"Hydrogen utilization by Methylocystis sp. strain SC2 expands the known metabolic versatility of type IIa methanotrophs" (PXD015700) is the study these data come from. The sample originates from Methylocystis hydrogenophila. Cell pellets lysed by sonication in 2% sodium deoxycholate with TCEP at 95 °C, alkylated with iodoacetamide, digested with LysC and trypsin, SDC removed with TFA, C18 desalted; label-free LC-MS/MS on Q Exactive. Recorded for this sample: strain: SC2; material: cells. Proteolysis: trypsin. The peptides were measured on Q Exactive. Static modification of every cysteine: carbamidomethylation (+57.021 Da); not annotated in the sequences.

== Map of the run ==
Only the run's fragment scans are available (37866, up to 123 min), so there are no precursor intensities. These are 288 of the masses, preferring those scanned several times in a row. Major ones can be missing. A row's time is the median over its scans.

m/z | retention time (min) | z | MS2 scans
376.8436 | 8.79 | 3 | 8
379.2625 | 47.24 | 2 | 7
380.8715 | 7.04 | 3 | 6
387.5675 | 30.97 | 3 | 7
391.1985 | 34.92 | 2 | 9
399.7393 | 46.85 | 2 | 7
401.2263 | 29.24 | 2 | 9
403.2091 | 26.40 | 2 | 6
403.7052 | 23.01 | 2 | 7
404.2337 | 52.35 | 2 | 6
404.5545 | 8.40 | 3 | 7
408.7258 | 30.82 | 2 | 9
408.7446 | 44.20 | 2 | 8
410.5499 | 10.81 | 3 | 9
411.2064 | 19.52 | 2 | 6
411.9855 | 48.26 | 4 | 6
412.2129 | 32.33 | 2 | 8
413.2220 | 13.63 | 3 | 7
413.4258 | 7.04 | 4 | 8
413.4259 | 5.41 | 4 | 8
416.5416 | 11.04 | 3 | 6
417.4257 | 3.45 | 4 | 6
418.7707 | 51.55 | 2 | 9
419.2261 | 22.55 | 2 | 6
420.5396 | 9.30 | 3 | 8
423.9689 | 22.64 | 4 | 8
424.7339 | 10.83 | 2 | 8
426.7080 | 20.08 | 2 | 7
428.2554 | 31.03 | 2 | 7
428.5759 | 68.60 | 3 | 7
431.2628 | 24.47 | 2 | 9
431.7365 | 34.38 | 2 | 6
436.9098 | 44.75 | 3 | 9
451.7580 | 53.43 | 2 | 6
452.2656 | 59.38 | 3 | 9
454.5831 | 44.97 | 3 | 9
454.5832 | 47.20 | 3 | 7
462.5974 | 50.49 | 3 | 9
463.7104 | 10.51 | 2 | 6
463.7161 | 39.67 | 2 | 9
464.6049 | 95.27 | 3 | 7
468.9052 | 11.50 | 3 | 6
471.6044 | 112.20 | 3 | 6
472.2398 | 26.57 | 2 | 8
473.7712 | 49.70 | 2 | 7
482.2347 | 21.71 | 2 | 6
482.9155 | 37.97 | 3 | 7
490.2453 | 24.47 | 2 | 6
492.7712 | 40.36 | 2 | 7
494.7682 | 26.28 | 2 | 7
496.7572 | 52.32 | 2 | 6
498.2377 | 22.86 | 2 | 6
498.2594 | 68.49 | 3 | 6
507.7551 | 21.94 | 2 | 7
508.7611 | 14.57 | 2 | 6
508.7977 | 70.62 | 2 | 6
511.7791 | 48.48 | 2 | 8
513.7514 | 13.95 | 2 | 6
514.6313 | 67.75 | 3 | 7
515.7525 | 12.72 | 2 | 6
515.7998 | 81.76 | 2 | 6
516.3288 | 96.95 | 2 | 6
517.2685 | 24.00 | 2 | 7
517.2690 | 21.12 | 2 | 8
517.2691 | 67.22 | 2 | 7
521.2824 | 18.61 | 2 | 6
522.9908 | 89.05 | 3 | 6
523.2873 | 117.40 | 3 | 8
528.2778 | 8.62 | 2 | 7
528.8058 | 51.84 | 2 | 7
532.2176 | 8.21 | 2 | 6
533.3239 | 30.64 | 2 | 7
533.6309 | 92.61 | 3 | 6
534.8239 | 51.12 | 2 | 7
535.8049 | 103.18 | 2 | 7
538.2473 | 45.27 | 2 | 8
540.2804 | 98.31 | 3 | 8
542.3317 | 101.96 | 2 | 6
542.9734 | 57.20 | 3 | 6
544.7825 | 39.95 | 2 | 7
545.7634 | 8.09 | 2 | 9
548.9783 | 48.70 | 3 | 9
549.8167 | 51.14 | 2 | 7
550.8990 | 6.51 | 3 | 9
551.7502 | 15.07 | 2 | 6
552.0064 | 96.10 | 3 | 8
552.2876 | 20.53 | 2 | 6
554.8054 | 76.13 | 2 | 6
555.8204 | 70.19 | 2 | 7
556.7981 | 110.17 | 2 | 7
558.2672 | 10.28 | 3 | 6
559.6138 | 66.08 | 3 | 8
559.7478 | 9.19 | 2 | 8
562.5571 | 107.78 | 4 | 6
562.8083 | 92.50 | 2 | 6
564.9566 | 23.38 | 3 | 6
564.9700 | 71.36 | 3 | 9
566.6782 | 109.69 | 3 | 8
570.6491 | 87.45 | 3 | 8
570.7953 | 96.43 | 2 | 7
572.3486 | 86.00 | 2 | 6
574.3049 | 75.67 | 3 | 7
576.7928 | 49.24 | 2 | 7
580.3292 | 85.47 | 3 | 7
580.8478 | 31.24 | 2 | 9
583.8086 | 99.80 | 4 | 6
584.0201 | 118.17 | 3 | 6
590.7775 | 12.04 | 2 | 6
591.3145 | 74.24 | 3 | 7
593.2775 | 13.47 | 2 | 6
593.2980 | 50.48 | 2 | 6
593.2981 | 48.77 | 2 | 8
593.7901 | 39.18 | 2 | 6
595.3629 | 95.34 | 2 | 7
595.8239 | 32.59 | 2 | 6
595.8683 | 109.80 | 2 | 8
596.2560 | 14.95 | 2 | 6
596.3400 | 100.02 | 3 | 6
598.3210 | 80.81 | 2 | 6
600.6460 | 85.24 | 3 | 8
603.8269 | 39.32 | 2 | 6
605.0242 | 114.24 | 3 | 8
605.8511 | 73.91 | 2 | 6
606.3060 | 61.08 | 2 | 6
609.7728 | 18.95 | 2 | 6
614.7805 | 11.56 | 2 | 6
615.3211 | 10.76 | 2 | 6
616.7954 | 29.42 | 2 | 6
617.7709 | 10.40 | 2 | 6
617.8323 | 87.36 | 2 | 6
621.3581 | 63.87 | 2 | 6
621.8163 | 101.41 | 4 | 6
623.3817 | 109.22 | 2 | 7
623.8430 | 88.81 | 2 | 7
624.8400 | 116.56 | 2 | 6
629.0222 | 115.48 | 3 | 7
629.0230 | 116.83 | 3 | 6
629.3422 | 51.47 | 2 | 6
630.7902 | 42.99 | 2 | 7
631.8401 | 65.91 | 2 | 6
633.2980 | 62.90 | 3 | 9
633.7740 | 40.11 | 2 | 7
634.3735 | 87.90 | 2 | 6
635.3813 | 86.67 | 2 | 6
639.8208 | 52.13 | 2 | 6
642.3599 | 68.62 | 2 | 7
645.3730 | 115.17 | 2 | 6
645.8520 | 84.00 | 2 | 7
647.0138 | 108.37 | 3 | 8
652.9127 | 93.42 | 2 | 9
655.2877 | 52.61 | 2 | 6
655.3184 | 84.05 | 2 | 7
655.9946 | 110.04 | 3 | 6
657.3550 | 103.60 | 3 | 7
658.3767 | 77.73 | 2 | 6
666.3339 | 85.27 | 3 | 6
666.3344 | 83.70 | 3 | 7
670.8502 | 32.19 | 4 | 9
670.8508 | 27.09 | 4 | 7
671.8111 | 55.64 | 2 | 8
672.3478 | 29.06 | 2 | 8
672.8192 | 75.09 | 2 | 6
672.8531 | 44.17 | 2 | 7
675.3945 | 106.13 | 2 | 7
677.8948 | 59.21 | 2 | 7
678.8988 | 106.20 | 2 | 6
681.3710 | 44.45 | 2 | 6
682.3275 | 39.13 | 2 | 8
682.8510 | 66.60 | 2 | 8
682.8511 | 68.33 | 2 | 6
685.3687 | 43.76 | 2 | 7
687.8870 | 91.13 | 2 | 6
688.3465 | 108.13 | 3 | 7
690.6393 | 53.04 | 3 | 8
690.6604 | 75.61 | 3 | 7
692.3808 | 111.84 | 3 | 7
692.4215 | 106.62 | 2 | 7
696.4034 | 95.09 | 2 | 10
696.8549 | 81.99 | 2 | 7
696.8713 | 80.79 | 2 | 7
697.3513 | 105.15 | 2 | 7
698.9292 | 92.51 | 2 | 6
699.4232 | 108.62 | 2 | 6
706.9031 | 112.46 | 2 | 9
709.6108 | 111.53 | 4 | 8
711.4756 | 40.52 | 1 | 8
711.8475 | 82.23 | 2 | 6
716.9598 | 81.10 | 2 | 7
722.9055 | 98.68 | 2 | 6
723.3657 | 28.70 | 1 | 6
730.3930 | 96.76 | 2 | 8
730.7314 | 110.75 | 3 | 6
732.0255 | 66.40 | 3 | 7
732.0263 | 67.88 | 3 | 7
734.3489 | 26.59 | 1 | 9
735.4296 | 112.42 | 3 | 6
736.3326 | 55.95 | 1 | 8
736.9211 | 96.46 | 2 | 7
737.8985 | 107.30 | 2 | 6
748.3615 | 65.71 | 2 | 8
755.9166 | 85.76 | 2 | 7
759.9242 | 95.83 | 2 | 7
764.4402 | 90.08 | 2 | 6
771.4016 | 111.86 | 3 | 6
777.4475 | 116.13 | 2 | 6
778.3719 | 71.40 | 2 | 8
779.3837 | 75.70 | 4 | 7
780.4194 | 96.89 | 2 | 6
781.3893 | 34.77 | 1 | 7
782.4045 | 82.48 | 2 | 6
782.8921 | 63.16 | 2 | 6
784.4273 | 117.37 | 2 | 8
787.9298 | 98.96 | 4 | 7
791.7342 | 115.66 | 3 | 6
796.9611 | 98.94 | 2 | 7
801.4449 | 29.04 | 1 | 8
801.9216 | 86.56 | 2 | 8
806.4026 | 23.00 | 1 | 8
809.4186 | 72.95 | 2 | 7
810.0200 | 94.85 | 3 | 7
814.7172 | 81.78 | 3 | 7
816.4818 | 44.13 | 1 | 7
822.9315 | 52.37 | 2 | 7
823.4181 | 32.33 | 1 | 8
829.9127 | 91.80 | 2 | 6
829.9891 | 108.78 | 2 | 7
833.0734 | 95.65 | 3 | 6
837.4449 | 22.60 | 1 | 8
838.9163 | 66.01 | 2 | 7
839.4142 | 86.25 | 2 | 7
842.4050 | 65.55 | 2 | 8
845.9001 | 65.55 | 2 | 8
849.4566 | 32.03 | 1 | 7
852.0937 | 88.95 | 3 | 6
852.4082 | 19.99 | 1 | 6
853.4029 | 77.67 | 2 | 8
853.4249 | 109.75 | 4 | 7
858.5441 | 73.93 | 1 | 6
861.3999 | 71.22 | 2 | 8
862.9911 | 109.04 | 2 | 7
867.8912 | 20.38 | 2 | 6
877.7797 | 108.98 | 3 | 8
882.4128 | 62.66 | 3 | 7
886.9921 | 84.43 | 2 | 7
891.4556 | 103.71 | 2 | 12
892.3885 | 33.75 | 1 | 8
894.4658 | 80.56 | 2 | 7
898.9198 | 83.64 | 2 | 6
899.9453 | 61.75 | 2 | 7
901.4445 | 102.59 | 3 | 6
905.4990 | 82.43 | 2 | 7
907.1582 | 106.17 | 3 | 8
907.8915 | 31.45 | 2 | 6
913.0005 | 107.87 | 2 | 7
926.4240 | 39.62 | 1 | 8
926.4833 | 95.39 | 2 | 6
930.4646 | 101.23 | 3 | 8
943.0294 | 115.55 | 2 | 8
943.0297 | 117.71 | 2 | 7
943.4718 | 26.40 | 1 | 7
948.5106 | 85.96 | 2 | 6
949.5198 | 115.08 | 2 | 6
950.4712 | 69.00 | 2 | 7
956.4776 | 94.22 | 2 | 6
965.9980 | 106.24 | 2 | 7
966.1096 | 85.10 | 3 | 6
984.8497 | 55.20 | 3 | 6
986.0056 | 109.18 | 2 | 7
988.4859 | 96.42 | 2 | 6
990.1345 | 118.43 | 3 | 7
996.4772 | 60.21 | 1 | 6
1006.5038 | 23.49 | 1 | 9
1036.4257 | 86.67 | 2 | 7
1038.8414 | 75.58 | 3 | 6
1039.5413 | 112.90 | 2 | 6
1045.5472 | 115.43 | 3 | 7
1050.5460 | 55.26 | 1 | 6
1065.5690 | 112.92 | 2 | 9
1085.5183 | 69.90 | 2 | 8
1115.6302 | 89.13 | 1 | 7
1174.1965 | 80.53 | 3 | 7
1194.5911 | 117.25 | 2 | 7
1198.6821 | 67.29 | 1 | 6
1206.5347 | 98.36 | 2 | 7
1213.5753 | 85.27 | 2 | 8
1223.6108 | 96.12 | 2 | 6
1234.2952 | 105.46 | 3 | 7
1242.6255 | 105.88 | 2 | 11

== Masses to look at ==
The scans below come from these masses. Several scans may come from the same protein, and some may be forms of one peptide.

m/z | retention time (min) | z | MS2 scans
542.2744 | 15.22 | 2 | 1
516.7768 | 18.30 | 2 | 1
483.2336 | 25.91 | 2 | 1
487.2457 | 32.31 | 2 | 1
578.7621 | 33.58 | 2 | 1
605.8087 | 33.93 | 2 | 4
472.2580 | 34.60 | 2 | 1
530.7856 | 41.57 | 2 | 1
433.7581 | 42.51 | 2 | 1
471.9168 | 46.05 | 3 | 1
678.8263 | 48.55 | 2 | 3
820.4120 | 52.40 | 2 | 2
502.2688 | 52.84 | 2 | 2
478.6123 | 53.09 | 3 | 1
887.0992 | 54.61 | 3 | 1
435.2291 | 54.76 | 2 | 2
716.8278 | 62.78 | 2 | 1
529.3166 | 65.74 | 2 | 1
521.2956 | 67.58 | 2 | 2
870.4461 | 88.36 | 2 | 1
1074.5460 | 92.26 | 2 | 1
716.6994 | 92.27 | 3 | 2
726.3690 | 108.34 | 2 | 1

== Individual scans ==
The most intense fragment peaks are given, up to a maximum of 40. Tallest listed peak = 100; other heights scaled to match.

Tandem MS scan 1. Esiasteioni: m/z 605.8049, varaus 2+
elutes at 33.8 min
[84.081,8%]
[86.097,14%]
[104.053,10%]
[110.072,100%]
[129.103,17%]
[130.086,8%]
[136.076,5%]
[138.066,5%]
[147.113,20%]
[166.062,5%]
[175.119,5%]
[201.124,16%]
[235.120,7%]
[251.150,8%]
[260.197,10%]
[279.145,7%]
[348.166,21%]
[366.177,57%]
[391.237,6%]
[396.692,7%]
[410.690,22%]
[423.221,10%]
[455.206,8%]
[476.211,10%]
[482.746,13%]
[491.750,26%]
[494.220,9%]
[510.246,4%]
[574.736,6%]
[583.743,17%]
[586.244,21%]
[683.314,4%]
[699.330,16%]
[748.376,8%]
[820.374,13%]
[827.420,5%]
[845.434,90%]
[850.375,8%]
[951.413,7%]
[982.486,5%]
Rank 1: DIHPGYHMIK
ID confidence: 0.99
From: Large ribosomal subunit protein bL31 (rpmE, A0A3G8M482, Methylocystis rosea)
Ions assigned: 84.081 (immonium K-NH3), 86.097 (immonium L/I), 104.053 (immonium M), 110.072 (immonium H), 129.103 (y1-H2O), 130.086 (y1-NH3), 136.076 (immonium Y), 147.113 (y1), 201.124 (a2), 235.120 (internal HP), 251.150 (internal IH), 260.197 (y2), 348.166 (b3-H2O), 366.177 (b3), 391.237 (y3), 410.690 (b7^2), 423.221 (y7^2), 455.206 (internal HPGY), 476.211 (b8^2), 491.750 (y8^2), 586.244 (internal PGYHM), 683.314 (b6), 699.330 (internal PGYHMI), 748.376 (y6), 820.374 (b7), 845.434 (y7), 951.413 (b8), 982.486 (y8)

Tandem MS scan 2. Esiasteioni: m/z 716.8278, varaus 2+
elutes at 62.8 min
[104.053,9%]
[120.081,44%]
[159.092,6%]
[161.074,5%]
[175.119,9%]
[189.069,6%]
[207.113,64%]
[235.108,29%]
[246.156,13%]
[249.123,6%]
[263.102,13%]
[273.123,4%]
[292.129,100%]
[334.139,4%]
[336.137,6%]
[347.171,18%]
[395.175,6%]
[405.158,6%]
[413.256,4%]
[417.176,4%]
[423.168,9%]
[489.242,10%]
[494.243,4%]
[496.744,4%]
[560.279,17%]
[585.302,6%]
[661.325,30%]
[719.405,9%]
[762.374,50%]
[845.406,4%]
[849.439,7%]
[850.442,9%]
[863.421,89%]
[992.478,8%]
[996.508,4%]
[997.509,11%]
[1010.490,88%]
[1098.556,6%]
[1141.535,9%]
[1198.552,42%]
Rank 1: SFGMFTTTANEAR
ID confidence: 0.99
From: Formylmethanofuran dehydrogenase (EHO51_08990, A0A3G8M5J2, Methylocystis rosea)
Ions assigned: 104.053 (immonium M), 120.081 (immonium F), 161.074 (internal GM-CO), 175.119 (y1), 189.069 (internal GM), 207.113 (a2), 235.108 (b2), 246.156 (y2), 249.123 (internal FT), 292.129 (b3), 336.137 (internal FGM), 395.175 (a4), 405.158 (b4-H2O), 423.168 (b4), 489.242 (y4), 496.744 (y9-H2O^2), 560.279 (y5), 661.325 (y6), 762.374 (y7), 845.406 (y8-H2O), 863.421 (y8), 992.478 (y9-H2O), 1010.490 (y9), 1141.535 (y10), 1198.552 (y11)

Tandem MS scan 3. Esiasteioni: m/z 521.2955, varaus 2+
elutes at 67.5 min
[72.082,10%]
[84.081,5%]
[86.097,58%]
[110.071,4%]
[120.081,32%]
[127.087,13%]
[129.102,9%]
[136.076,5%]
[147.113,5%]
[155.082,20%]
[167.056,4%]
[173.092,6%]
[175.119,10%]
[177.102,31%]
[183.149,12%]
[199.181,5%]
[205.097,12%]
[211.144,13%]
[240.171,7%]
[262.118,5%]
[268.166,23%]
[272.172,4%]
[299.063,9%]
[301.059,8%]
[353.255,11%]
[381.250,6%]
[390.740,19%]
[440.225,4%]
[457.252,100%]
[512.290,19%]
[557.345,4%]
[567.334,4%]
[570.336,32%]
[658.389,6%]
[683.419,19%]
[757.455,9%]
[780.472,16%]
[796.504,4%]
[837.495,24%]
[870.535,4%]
Rank 1: GFGPLLPNAR
ID confidence: 0.99
From: Aspartate aminotransferase family protein (EHO51_07060, A0A3G8MBA4, Methylocystis rosea)
Ions assigned: 86.097 (immonium L/I), 120.081 (immonium F), 127.087 (internal GP-CO), 155.082 (internal GP), 175.119 (y1), 177.102 (a2), 183.149 (internal PL-CO), 205.097 (b2), 211.144 (internal PL), 262.118 (b3), 268.166 (internal GPL), 381.250 (internal GPLL), 390.740 (y7^2), 440.225 (y4-NH3), 457.252 (y4), 512.290 (p-H2O^2), 567.334 (b6-H2O), 570.336 (y5), 683.419 (y6), 780.472 (y7), 837.495 (y8)

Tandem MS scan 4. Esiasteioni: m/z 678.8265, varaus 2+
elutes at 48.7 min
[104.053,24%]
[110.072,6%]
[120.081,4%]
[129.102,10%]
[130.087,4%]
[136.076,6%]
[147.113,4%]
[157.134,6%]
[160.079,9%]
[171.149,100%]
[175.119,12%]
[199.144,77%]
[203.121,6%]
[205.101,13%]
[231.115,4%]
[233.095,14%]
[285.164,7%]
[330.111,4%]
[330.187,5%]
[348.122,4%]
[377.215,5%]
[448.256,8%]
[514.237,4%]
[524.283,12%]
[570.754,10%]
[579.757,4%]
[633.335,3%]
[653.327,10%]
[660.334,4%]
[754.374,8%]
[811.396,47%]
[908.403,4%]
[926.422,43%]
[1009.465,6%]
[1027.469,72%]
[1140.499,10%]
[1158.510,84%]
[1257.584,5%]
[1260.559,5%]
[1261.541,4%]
Rank 1: VVMTDGTEFTTR
ID confidence: 0.99
From: Large ribosomal subunit protein bL31 (rpmE, A0A3G8M482, Methylocystis rosea)
Ions assigned: 104.053 (immonium M), 120.081 (immonium F), 171.149 (a2), 175.119 (y1), 199.144 (b2), 203.121 (internal VM-CO), 205.101 (internal MT-CO), 231.115 (internal VM), 233.095 (internal MT), 330.111 (internal MTD-H2O), 330.187 (b3), 348.122 (internal MTD), 377.215 (y3), 514.237 (y9^2), 524.283 (y4), 570.754 (y10-H2O^2), 579.757 (y10^2), 653.327 (y5), 754.374 (y6), 811.396 (y7), 926.422 (y8), 1009.465 (y9-H2O), 1027.469 (y9), 1140.499 (y10-H2O), 1158.510 (y10), 1257.584 (y11)

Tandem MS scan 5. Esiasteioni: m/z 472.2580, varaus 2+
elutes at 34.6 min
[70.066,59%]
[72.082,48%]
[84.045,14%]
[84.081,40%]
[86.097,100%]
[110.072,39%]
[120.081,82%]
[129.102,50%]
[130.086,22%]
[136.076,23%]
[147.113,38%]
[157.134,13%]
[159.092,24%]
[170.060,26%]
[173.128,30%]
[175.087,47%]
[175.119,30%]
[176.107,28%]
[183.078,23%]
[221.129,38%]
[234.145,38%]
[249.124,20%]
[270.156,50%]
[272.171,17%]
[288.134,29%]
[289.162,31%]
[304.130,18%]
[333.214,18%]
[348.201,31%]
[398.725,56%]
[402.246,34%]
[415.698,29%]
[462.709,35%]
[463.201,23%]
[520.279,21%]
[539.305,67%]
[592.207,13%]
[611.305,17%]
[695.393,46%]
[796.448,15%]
Rank 1: FTGVHIGGR
ID confidence: 0.99
From: Formylmethanofuran dehydrogenase (EHO51_08990, A0A3G8M5J2, Methylocystis rosea)
Ions assigned: 72.082 (immonium V), 86.097 (immonium L/I), 110.072 (immonium H), 120.081 (immonium F), 175.119 (y1), 221.129 (a2), 249.124 (b2), 270.156 (y5^2), 288.134 (b3-H2O), 289.162 (y3), 348.201 (y7^2), 398.725 (y8^2), 402.246 (y4), 539.305 (y5), 695.393 (y7), 796.448 (y8)

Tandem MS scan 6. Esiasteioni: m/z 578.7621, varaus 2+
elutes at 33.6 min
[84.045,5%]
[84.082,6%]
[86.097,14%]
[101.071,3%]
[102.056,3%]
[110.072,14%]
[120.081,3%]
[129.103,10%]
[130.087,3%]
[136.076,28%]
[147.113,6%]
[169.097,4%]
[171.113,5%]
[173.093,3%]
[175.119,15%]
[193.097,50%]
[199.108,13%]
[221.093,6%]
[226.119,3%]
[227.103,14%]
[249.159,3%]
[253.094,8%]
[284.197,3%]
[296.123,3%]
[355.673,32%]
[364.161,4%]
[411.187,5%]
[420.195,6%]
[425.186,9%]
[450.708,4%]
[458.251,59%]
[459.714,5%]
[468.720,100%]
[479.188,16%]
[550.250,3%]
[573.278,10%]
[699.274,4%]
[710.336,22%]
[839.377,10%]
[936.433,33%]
Rank 1: GYPEHDPWR
ID confidence: 0.99
From: Formylmethanofuran dehydrogenase (EHO51_08990, A0A3G8M5J2, Methylocystis rosea)
Ions assigned: 84.045 (immonium E-H2O), 102.056 (immonium E), 110.072 (immonium H), 136.076 (immonium Y), 175.119 (y1), 193.097 (a2), 199.108 (internal PE-CO), 221.093 (b2), 227.103 (internal PE), 253.094 (internal HD), 355.673 (y5^2), 364.161 (internal PEH), 411.187 (y6-H2O^2), 420.195 (y6^2), 458.251 (y3), 459.714 (y7-H2O^2), 468.720 (y7^2), 479.188 (internal PEHD), 550.250 (y8^2), 573.278 (y4), 699.274 (b6), 710.336 (y5), 839.377 (y6), 936.433 (y7)

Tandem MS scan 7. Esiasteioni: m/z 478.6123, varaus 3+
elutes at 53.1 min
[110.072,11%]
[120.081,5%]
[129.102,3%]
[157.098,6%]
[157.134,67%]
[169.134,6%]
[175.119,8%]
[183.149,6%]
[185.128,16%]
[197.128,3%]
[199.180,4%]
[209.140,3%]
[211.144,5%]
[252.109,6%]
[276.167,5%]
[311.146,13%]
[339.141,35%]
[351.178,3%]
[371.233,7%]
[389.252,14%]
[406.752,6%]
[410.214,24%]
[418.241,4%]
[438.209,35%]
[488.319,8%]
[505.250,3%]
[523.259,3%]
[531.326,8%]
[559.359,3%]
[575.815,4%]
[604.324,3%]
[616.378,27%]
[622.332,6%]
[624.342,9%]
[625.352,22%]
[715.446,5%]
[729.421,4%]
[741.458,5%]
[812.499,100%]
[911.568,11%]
Rank 1: ALSGGHVPVGAVLTR
ID confidence: 0.99
From: Aspartate aminotransferase family protein (EHO51_07060, A0A3G8MBA4, Methylocystis rosea)
Ions assigned: 110.072 (immonium H), 129.102 (internal VG-CO), 157.098 (internal VG), 157.134 (a2), 169.134 (internal VP-CO), 175.119 (y1), 185.128 (b2), 197.128 (internal VP), 252.109 (internal GGH), 276.167 (y2), 339.141 (internal SGGH), 351.178 (internal GGHV), 389.252 (y3), 406.752 (y8^2), 488.319 (y4), 505.250 (b6-H2O), 523.259 (b6), 559.359 (y5), 604.324 (b7-H2O), 616.378 (y6), 622.332 (b7), 625.352 (y13^2), 715.446 (y7), 812.499 (y8), 911.568 (y9)

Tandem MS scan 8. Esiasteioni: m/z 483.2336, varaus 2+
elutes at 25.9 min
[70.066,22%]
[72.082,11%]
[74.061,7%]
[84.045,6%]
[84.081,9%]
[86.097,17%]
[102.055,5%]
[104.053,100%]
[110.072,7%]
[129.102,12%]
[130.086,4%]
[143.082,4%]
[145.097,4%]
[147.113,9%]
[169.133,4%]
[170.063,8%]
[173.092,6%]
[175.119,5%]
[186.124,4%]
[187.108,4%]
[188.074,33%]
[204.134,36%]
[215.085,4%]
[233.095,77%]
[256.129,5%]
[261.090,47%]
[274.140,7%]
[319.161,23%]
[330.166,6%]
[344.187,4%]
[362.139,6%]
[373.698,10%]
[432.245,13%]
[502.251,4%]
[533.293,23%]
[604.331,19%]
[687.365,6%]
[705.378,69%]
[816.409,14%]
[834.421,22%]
Rank 1: METATLDGK
ID confidence: 0.99
From: Formylmethanofuran dehydrogenase (EHO51_08990, A0A3G8M5J2, Methylocystis rosea)
Ions assigned: 74.061 (immonium T), 84.045 (immonium E-H2O), 84.081 (immonium K-NH3), 86.097 (immonium L/I), 102.055 (immonium E), 104.053 (immonium M), 129.102 (y1-H2O), 130.086 (y1-NH3), 145.097 (internal TA-CO), 147.113 (y1), 173.092 (internal TA), 186.124 (y2-H2O), 187.108 (y2-NH3), 204.134 (y2), 233.095 (a2), 256.129 (internal TAT-H2O), 261.090 (b2), 274.140 (internal TAT), 319.161 (y3), 330.166 (internal TLD), 344.187 (y7-H2O^2), 362.139 (b3), 432.245 (y4), 533.293 (y5), 604.331 (y6), 687.365 (y7-H2O), 705.378 (y7), 816.409 (y8-H2O), 834.421 (y8)

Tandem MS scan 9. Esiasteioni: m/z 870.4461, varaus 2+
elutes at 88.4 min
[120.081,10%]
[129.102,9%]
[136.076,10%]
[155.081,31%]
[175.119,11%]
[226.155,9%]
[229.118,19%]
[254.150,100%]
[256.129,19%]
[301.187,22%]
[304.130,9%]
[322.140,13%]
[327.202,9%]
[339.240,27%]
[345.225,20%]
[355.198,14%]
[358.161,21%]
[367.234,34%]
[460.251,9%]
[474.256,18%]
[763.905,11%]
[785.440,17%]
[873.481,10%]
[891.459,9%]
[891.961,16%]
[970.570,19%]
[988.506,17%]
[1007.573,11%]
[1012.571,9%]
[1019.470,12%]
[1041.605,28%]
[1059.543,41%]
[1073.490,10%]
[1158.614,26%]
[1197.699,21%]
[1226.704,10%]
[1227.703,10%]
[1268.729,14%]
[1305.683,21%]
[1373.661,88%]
Rank 1: YGTLFVADEIQTGLGR
ID confidence: 0.90
From: a variant or close relative of Aspartate aminotransferase family protein (EHO51_07060, A0A3G8MBA4, Methylocystis rosea)
Ions assigned: 120.081 (immonium F), 136.076 (immonium Y), 175.119 (y1), 304.130 (b3-H2O), 322.140 (b3), 345.225 (y3), 358.161 (internal DEI), 873.481 (y8), 988.506 (y9), 1059.543 (y10), 1158.614 (y11), 1305.683 (y12)
Probable second peptide in the scan: EADVVTLNLPLTPETK (2+, m/z 870.47): 474.256 (y4), 785.440 (y7), 1012.571 (y9), 1226.704 (y11)

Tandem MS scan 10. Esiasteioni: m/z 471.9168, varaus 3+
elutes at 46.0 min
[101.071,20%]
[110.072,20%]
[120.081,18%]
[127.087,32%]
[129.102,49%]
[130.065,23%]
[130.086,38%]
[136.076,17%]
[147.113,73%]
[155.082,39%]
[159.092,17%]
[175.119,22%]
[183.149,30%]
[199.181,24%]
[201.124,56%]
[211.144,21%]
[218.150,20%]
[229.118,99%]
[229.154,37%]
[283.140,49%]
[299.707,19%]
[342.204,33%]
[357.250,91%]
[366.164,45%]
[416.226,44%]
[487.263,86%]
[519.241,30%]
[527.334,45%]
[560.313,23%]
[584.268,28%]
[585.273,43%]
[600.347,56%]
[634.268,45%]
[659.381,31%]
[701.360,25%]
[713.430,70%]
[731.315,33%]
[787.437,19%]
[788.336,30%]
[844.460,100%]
Rank 1: KVIWVGPDGDEAK
ID confidence: 0.99
From: Formylmethanofuran dehydrogenase (EHO51_08990, A0A3G8M5J2, Methylocystis rosea)
Ions assigned: 129.102 (y1-H2O), 130.086 (y1-NH3), 147.113 (y1), 159.092 (immonium W), 201.124 (y2-NH3), 211.144 (b2-NH3), 218.150 (y2), 366.164 (y7^2), 519.241 (y5), 527.334 (b4), 585.273 (y11-NH3^2), 634.268 (y6), 731.315 (y7), 788.336 (y8)

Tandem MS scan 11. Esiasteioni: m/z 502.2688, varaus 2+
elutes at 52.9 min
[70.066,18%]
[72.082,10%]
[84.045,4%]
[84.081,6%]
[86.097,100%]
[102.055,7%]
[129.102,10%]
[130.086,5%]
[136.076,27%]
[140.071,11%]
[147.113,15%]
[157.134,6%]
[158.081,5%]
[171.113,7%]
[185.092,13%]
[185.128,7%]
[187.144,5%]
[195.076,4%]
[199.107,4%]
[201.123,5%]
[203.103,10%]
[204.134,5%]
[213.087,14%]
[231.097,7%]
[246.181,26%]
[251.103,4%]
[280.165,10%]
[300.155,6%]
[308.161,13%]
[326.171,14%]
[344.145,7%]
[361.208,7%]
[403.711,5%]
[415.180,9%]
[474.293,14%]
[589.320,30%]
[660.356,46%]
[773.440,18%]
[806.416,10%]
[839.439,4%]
Rank 1: ETLADIDVK
ID confidence: 0.99
From: Formylmethanofuran dehydrogenase (EHO51_08990, A0A3G8M5J2, Methylocystis rosea)
Ions assigned: 72.082 (immonium V), 84.045 (immonium E-H2O), 84.081 (immonium K-NH3), 86.097 (immonium L/I), 102.055 (a1), 129.102 (y1-H2O), 130.086 (y1-NH3), 147.113 (y1), 157.134 (internal LA-CO), 185.128 (internal LA), 203.103 (a2), 213.087 (b2-H2O), 231.097 (b2), 246.181 (y2), 300.155 (internal LAD), 326.171 (b3-H2O), 344.145 (internal DID), 361.208 (y3), 415.180 (internal ADID), 474.293 (y4), 589.320 (y5), 660.356 (y6), 773.440 (y7)

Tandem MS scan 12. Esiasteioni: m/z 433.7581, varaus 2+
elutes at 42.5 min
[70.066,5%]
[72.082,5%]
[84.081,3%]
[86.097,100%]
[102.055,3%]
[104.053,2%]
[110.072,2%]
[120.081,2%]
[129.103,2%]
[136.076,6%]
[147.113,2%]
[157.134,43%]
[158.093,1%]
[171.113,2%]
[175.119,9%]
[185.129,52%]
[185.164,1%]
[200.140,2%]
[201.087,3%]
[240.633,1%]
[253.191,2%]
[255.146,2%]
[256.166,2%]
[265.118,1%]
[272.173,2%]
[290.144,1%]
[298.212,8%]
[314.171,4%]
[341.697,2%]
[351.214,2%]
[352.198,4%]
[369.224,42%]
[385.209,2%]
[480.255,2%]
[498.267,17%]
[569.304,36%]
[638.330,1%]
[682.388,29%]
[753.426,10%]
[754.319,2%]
Rank 1: LALAEPPR
ID confidence: 0.99
From: Formylmethanofuran dehydrogenase (EHO51_08990, A0A3G8M5J2, Methylocystis rosea)
Ions assigned: 70.066 (immonium P), 86.097 (immonium L/I), 102.055 (immonium E), 157.134 (a2), 158.093 (y1-NH3), 175.119 (y1), 185.129 (b2), 201.087 (internal AE), 240.633 (y4-H2O^2), 255.146 (y2-NH3), 256.166 (internal ALA), 272.173 (y2), 298.212 (b3), 314.171 (internal LAE), 341.697 (y6^2), 351.214 (y3-H2O), 352.198 (y3-NH3), 369.224 (y3), 385.209 (internal ALAE), 480.255 (y4-H2O), 498.267 (y4), 569.304 (y5), 682.388 (y6), 753.426 (y7)

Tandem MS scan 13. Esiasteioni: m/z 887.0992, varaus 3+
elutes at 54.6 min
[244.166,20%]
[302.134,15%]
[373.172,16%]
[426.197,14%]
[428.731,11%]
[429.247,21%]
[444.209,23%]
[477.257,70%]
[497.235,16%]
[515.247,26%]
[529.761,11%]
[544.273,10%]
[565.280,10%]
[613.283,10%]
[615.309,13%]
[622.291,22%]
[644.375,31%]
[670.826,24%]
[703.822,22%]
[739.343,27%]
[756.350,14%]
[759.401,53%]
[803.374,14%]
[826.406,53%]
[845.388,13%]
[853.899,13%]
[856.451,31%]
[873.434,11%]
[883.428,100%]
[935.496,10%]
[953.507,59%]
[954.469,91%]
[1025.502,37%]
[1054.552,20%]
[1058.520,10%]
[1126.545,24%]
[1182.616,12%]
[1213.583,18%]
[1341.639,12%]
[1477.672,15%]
Rank 1: no reliable match

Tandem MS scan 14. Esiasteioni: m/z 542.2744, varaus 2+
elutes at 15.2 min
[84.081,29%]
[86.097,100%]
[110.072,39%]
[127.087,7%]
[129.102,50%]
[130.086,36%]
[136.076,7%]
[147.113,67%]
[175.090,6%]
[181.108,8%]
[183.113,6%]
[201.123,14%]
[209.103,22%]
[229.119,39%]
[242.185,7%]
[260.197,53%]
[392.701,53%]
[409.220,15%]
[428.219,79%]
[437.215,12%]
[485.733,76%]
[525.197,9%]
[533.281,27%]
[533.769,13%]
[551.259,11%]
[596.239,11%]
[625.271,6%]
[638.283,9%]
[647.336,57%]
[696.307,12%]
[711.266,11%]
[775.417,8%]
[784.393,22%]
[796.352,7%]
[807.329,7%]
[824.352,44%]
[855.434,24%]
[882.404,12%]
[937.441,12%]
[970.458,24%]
Rank 1: IDAHNSGELK
ID confidence: 0.90
Other candidates: LDAHNSGELK - 0.05
Mass alone cannot separate the I and L versions.
From: Anti-sigma factor antagonist (EHO51_01615, A0A3G8M332, Methylocystis rosea)
Ions assigned (top candidate): 84.081 (immonium K-NH3), 86.097 (immonium L/I), 110.072 (immonium H), 129.102 (y1-H2O), 130.086 (y1-NH3), 147.113 (y1), 181.108 (internal AH-CO), 201.123 (a2), 209.103 (internal AH), 229.119 (b2), 242.185 (y2-H2O), 260.197 (y2), 392.701 (y7^2), 409.220 (a4), 428.219 (y8^2), 437.215 (b4), 485.733 (y9^2), 551.259 (b5), 647.336 (y6), 784.393 (y7), 807.329 (b8-NH3), 824.352 (b8), 855.434 (y8), 937.441 (b9), 970.458 (y9)

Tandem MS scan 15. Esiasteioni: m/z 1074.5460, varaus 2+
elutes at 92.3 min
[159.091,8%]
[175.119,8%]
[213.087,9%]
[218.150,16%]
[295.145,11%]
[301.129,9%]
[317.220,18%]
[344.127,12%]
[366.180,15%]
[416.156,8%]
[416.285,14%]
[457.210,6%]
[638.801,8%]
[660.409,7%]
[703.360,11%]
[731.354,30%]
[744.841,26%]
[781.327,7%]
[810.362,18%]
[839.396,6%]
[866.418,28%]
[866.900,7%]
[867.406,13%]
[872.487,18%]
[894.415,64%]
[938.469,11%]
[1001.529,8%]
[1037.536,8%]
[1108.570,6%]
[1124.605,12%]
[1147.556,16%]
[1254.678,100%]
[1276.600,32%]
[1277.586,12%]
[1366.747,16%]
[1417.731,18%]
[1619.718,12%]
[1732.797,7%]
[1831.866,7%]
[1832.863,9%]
Rank 1: FFAIDHYPGVEPDMIVVAK
ID confidence: 0.99
From: Aspartate aminotransferase family protein (EHO51_07060, A0A3G8MBA4, Methylocystis rosea)
Ions assigned: 213.087 (internal PD), 218.150 (y2), 295.145 (b2), 301.129 (internal HY), 317.220 (y3), 344.127 (internal PDM), 366.180 (b3), 416.156 (internal DHY), 416.285 (y4), 457.210 (internal PDMI), 638.801 (b11^2), 660.409 (y6), 731.354 (b6), 744.841 (b13^2), 810.362 (b14^2), 866.418 (a7), 866.900 (b15^2), 867.406 (b15^2 iso1), 872.487 (y8), 894.415 (b7), 1001.529 (y9), 1147.556 (b10), 1254.678 (y12), 1276.600 (b11), 1417.731 (y13), 1619.718 (b14), 1732.797 (b15), 1831.866 (b16), 1832.863 (b16 iso1)

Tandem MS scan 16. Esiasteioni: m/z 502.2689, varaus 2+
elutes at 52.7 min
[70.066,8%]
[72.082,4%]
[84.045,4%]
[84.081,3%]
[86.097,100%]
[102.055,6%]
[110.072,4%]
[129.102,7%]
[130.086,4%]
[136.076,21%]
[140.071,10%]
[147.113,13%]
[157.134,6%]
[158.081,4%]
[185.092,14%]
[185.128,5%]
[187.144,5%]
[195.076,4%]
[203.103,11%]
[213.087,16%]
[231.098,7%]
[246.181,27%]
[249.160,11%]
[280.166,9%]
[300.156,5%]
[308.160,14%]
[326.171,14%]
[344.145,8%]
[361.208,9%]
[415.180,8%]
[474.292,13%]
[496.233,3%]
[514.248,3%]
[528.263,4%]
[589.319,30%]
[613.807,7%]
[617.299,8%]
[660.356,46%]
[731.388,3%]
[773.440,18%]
The same precursor as scan 11 and at about the same time. Shared peaks include scan 11's b2, y1, y2, y3, y4, y5, y6 and y7.
Rank 1: ETLADIDVK
ID confidence: 0.99
From: Formylmethanofuran dehydrogenase (EHO51_08990, A0A3G8M5J2, Methylocystis rosea)
Ions assigned: 72.082 (immonium V), 84.045 (immonium E-H2O), 84.081 (immonium K-NH3), 86.097 (immonium L/I), 102.055 (a1), 129.102 (y1-H2O), 130.086 (y1-NH3), 147.113 (y1), 157.134 (internal LA-CO), 185.128 (internal LA), 203.103 (a2), 213.087 (b2-H2O), 231.098 (b2), 246.181 (y2), 300.156 (internal LAD), 326.171 (b3-H2O), 344.145 (internal DID), 361.208 (y3), 415.180 (internal ADID), 474.292 (y4), 589.319 (y5), 660.356 (y6), 773.440 (y7)

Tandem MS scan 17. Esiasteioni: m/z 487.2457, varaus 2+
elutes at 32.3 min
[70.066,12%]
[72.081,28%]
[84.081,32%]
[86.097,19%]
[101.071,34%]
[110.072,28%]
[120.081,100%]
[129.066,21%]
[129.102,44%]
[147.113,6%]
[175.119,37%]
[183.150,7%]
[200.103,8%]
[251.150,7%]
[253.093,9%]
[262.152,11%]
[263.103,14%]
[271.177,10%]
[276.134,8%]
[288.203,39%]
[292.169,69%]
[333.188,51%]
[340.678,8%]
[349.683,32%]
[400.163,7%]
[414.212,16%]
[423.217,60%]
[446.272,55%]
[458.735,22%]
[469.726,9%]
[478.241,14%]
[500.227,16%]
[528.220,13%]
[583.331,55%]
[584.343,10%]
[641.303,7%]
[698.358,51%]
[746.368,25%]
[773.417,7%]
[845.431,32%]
Rank 1: GAFDHLASR
ID confidence: 0.99
From: Formylmethanofuran dehydrogenase (EHO51_08990, A0A3G8M5J2, Methylocystis rosea)
Ions assigned: 86.097 (immonium L/I), 101.071 (a2), 110.072 (immonium H), 120.081 (immonium F), 129.066 (b2), 175.119 (y1), 251.150 (internal HL), 253.093 (internal DH), 262.152 (y2), 263.103 (internal FD), 276.134 (b3), 292.169 (y5^2), 333.188 (y3), 340.678 (y6-H2O^2), 349.683 (y6^2), 400.163 (internal FDH), 414.212 (y7-H2O^2), 423.217 (y7^2), 446.272 (y4), 458.735 (y8^2), 478.241 (p-H2O^2), 500.227 (a5), 528.220 (b5), 583.331 (y5), 641.303 (b6), 698.358 (y6), 845.431 (y7)

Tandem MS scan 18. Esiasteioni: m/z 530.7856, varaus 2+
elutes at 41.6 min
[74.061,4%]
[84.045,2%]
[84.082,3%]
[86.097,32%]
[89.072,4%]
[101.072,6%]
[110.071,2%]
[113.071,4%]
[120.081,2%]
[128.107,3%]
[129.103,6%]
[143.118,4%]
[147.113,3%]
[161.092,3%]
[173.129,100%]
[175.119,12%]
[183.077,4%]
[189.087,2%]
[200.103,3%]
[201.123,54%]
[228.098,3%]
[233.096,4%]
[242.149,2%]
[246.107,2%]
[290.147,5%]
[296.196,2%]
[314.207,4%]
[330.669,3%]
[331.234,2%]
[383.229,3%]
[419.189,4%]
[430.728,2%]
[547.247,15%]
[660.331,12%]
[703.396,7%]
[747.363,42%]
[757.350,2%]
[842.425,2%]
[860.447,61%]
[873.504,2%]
Rank 1: TVLSIQEDR
ID confidence: 0.99
From: Anti-sigma factor antagonist (EHO51_01615, A0A3G8M332, Methylocystis rosea)
Ions assigned: 74.061 (a1), 84.045 (immonium E-H2O), 86.097 (immonium L/I), 101.072 (immonium Q), 173.129 (a2), 175.119 (y1), 201.123 (b2), 242.149 (internal IQ), 290.147 (y2), 296.196 (b3-H2O), 314.207 (b3), 330.669 (y5^2), 383.229 (b4-H2O), 419.189 (y3), 430.728 (y7^2), 547.247 (y4), 660.331 (y5), 747.363 (y6), 860.447 (y7)

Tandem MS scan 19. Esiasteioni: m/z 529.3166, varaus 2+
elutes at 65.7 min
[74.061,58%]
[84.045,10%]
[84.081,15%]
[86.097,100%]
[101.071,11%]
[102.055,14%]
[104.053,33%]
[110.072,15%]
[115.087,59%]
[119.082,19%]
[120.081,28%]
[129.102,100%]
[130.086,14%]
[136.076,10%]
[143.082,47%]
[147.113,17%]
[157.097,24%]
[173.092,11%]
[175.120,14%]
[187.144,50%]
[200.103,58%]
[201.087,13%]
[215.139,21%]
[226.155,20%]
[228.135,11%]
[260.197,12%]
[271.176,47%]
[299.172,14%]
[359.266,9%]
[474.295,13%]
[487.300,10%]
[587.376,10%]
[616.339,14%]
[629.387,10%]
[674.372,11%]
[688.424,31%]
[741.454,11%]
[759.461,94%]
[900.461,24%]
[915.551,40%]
Rank 1: AAGVATLDVLK
ID confidence: 0.99
From: Aspartate aminotransferase family protein (EHO51_07060, A0A3G8MBA4, Methylocystis rosea)
Ions assigned: 74.061 (immonium T), 84.081 (immonium K-NH3), 86.097 (immonium L/I), 115.087 (a2), 129.102 (y1-H2O), 130.086 (y1-NH3), 143.082 (b2), 147.113 (y1), 157.097 (internal GV), 173.092 (internal AT), 187.144 (internal TL-CO), 200.103 (b3), 215.139 (internal TL), 228.135 (internal AGV), 260.197 (y2), 271.176 (a4), 299.172 (b4), 359.266 (y3), 474.295 (y4), 587.376 (y5), 688.424 (y6), 741.454 (y7-H2O), 759.461 (y7), 915.551 (y9)

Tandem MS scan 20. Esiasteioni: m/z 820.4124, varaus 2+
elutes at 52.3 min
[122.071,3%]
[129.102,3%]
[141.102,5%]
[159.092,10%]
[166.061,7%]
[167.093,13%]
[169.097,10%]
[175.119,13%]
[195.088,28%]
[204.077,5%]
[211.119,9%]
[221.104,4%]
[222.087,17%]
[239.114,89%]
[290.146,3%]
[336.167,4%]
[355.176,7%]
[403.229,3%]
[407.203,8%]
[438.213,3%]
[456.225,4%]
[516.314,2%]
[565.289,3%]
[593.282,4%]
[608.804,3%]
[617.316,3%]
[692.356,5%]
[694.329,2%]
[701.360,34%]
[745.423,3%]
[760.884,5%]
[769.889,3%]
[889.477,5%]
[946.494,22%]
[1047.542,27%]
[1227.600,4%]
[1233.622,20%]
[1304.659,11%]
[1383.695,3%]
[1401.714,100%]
Rank 1: THPAWTGGSTQLLDR
ID confidence: 0.99
From: Large ribosomal subunit protein bL31 (rpmE, A0A3G8M482, Methylocystis rosea)
Ions assigned: 141.102 (internal PA-CO), 159.092 (immonium W), 169.097 (internal PA), 175.119 (y1), 211.119 (a2), 221.104 (b2-H2O), 239.114 (b2), 290.146 (y2), 336.167 (b3), 355.176 (internal PAW), 403.229 (y3), 407.203 (b4), 456.225 (internal PAWT), 516.314 (y4), 565.289 (a5), 593.282 (b5), 608.804 (y11-NH3^2), 617.316 (y11^2), 692.356 (y13-H2O^2), 694.329 (b6), 701.360 (y13^2), 745.423 (y6), 760.884 (y14-H2O^2), 769.889 (y14^2), 889.477 (y8), 946.494 (y9), 1047.542 (y10), 1233.622 (y11), 1304.659 (y12), 1383.695 (y13-H2O), 1401.714 (y13)

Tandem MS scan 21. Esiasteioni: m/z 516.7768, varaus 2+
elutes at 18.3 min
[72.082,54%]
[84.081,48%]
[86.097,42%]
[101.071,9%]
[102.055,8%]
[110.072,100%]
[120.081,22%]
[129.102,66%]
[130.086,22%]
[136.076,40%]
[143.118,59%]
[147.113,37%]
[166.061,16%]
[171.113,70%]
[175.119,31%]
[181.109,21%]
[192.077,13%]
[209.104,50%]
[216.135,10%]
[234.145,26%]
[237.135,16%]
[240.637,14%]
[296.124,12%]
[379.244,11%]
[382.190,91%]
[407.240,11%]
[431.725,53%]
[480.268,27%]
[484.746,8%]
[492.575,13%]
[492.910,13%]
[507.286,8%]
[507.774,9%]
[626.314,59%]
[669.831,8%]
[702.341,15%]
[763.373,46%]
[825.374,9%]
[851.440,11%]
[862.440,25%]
Rank 1: AVVHGSTFSK
ID confidence: 0.99
From: Aspartate aminotransferase family protein (EHO51_07060, A0A3G8MBA4, Methylocystis rosea)
Ions assigned: 72.082 (immonium V), 84.081 (immonium K-NH3), 110.072 (immonium H), 120.081 (immonium F), 129.102 (y1-H2O), 130.086 (y1-NH3), 143.118 (a2), 147.113 (y1), 171.113 (b2), 216.135 (y2-H2O), 234.145 (y2), 237.135 (internal VH), 379.244 (a4), 382.190 (y7^2), 407.240 (b4), 431.725 (y8^2), 507.774 (p-H2O^2), 626.314 (y6), 763.373 (y7), 862.440 (y8)

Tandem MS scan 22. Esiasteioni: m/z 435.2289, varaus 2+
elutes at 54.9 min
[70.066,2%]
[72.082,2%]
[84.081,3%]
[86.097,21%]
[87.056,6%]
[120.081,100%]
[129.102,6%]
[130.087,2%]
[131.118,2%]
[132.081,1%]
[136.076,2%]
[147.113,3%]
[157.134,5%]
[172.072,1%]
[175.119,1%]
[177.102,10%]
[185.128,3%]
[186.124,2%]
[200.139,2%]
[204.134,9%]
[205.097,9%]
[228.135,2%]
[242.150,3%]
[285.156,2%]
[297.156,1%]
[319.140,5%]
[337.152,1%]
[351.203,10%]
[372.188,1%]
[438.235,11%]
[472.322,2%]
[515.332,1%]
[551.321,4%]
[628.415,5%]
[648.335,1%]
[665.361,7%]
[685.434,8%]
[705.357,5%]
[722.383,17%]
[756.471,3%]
Rank 1: FGNLSFGK
ID confidence: 0.99
From: Large ribosomal subunit protein bL31 (rpmE, A0A3G8M482, Methylocystis rosea)
Ions assigned: 84.081 (immonium K-NH3), 86.097 (immonium L/I), 87.056 (immonium N), 120.081 (immonium F), 129.102 (y1-H2O), 130.087 (y1-NH3), 147.113 (y1), 172.072 (internal GN), 177.102 (a2), 186.124 (y2-H2O), 200.139 (internal NL-CO), 204.134 (y2), 205.097 (b2), 228.135 (internal NL), 285.156 (internal GNL), 319.140 (b3), 351.203 (y3), 372.188 (internal GNLS), 438.235 (y4), 551.321 (y5), 648.335 (y6-NH3), 665.361 (y6), 705.357 (y7-NH3), 722.383 (y7)

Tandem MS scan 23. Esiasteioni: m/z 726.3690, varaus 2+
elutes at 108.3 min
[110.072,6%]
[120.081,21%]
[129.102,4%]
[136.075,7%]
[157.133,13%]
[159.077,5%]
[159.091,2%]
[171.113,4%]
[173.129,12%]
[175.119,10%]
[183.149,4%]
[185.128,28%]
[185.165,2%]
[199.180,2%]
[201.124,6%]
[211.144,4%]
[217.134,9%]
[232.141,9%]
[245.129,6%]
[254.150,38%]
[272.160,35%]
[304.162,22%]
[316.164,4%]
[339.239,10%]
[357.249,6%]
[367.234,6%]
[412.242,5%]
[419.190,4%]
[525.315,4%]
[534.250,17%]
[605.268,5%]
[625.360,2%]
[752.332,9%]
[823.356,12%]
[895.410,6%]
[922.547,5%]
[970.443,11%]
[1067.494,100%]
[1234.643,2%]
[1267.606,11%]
Rank 1: LASLPFAFWDER
ID confidence: 0.99
From: Putative pre-16S rRNA nuclease (ruvX, A0A3G8M5V4, Methylocystis rosea)
Ions assigned: 120.081 (immonium F), 157.133 (a2), 159.077 (internal AS), 159.091 (immonium W), 173.129 (internal SL-CO), 175.119 (y1), 183.149 (internal LP-CO), 185.128 (b2), 201.124 (internal SL), 211.144 (internal LP), 217.134 (internal PF-CO), 245.129 (internal PF), 254.150 (b3-H2O), 272.160 (b3), 304.162 (y2), 316.164 (internal PFA), 367.234 (b4-H2O), 419.190 (y3), 534.250 (y8^2), 605.268 (y4), 752.332 (y5), 970.443 (y7), 1067.494 (y8), 1267.606 (y10)

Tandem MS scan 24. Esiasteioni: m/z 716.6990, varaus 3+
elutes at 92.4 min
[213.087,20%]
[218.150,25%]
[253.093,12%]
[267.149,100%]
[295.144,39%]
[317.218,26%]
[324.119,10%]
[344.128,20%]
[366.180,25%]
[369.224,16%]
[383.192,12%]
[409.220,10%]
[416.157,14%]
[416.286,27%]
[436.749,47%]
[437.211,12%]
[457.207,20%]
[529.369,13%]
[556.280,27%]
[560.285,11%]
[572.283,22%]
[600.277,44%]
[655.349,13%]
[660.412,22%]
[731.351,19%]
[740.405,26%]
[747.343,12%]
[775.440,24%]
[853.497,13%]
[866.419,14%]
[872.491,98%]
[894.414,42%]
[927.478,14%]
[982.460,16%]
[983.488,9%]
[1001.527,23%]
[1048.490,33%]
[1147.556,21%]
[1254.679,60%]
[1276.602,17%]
Same neutral mass as scan 15, at another charge and at about the same time. Shared peaks include scan 15's b11, y2, y3, y4, y6, y8, y9 and y12.
Rank 1: FFAIDHYPGVEPDMIVVAK
ID confidence: 0.99
From: Aspartate aminotransferase family protein (EHO51_07060, A0A3G8MBA4, Methylocystis rosea)
Ions assigned: 213.087 (internal PD), 218.150 (y2), 253.093 (internal DH), 267.149 (a2), 295.144 (b2), 317.218 (y3), 344.128 (internal PDM), 366.180 (b3), 383.192 (internal PGVE), 416.157 (internal DHY), 416.286 (y4), 436.749 (y8^2), 437.211 (internal AIDH), 529.369 (y5), 556.280 (internal PDMIV), 655.349 (internal PDMIVV), 660.412 (y6), 731.351 (b6), 775.440 (y7), 866.419 (a7), 872.491 (y8), 894.414 (b7), 927.478 (y17^2), 1001.527 (y9), 1048.490 (b9), 1147.556 (b10), 1254.679 (y12), 1276.602 (b11)

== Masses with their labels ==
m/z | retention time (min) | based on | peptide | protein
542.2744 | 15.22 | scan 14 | IDAHNSGELK | Anti-sigma factor antagonist (A0A3G8M332)
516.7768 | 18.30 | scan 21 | AVVHGSTFSK | Aspartate aminotransferase family protein (A0A3G8MBA4)
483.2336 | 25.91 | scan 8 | METATLDGK | Formylmethanofuran dehydrogenase (A0A3G8M5J2)
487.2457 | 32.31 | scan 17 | GAFDHLASR | Formylmethanofuran dehydrogenase (A0A3G8M5J2)
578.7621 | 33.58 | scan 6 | GYPEHDPWR | Formylmethanofuran dehydrogenase (A0A3G8M5J2)
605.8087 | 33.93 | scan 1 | DIHPGYHMIK | rpmE
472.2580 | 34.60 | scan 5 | FTGVHIGGR | Formylmethanofuran dehydrogenase (A0A3G8M5J2)
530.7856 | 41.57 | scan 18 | TVLSIQEDR | Anti-sigma factor antagonist (A0A3G8M332)
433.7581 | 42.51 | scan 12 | LALAEPPR | Formylmethanofuran dehydrogenase (A0A3G8M5J2)
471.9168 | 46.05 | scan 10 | KVIWVGPDGDEAK | Formylmethanofuran dehydrogenase (A0A3G8M5J2)
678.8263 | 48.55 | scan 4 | VVMTDGTEFTTR | rpmE
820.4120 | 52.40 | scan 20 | THPAWTGGSTQLLDR | rpmE
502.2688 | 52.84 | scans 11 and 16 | ETLADIDVK | Formylmethanofuran dehydrogenase (A0A3G8M5J2)
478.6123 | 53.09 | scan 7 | ALSGGHVPVGAVLTR | Aspartate aminotransferase family protein (A0A3G8MBA4)
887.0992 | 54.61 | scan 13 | unassigned | -
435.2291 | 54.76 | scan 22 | FGNLSFGK | rpmE
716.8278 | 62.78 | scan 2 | SFGMFTTTANEAR | Formylmethanofuran dehydrogenase (A0A3G8M5J2)
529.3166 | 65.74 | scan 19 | AAGVATLDVLK | Aspartate aminotransferase family protein (A0A3G8MBA4)
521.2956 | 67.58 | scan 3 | GFGPLLPNAR | Aspartate aminotransferase family protein (A0A3G8MBA4)
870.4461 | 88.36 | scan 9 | YGTLFVADEIQTGLGR | a variant or close relative of Aspartate aminotransferase family protein (A0A3G8MBA4)
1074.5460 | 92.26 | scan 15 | FFAIDHYPGVEPDMIVVAK | Aspartate aminotransferase family protein (A0A3G8MBA4)
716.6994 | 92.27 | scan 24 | FFAIDHYPGVEPDMIVVAK | Aspartate aminotransferase family protein (A0A3G8MBA4)
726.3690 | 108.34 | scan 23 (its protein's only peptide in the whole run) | LASLPFAFWDER | ruvX (rests on one peptide)

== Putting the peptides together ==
- Scans 1, 4, 20 and 22: 4 peptides of Large ribosomal subunit protein bL31 (rpmE, A0A3G8M482, Methylocystis rosea). These scans cover residues 4-25, 43-57 and 68-75 of its 76 residues.
- Scans 2, 5, 6, 8, 10, 11, 12, 16 and 17: 8 peptides of Formylmethanofuran dehydrogenase (EHO51_08990, A0A3G8M5J2, Methylocystis rosea). These scans cover residues 1-9, 54-71, 73-85, 109-116, 126-138, 222-230 and 255-263 of its 366 residues.
- Scans 3, 7, 9, 15, 19, 21 and 24: 6 peptides of Aspartate aminotransferase family protein (EHO51_07060, A0A3G8MBA4, Methylocystis rosea) or of its close relatives.
- Scans 14 and 18: 2 peptides of Anti-sigma factor antagonist (EHO51_01615, A0A3G8M332, Methylocystis rosea). These scans cover residues 12-30 of its 110 residues.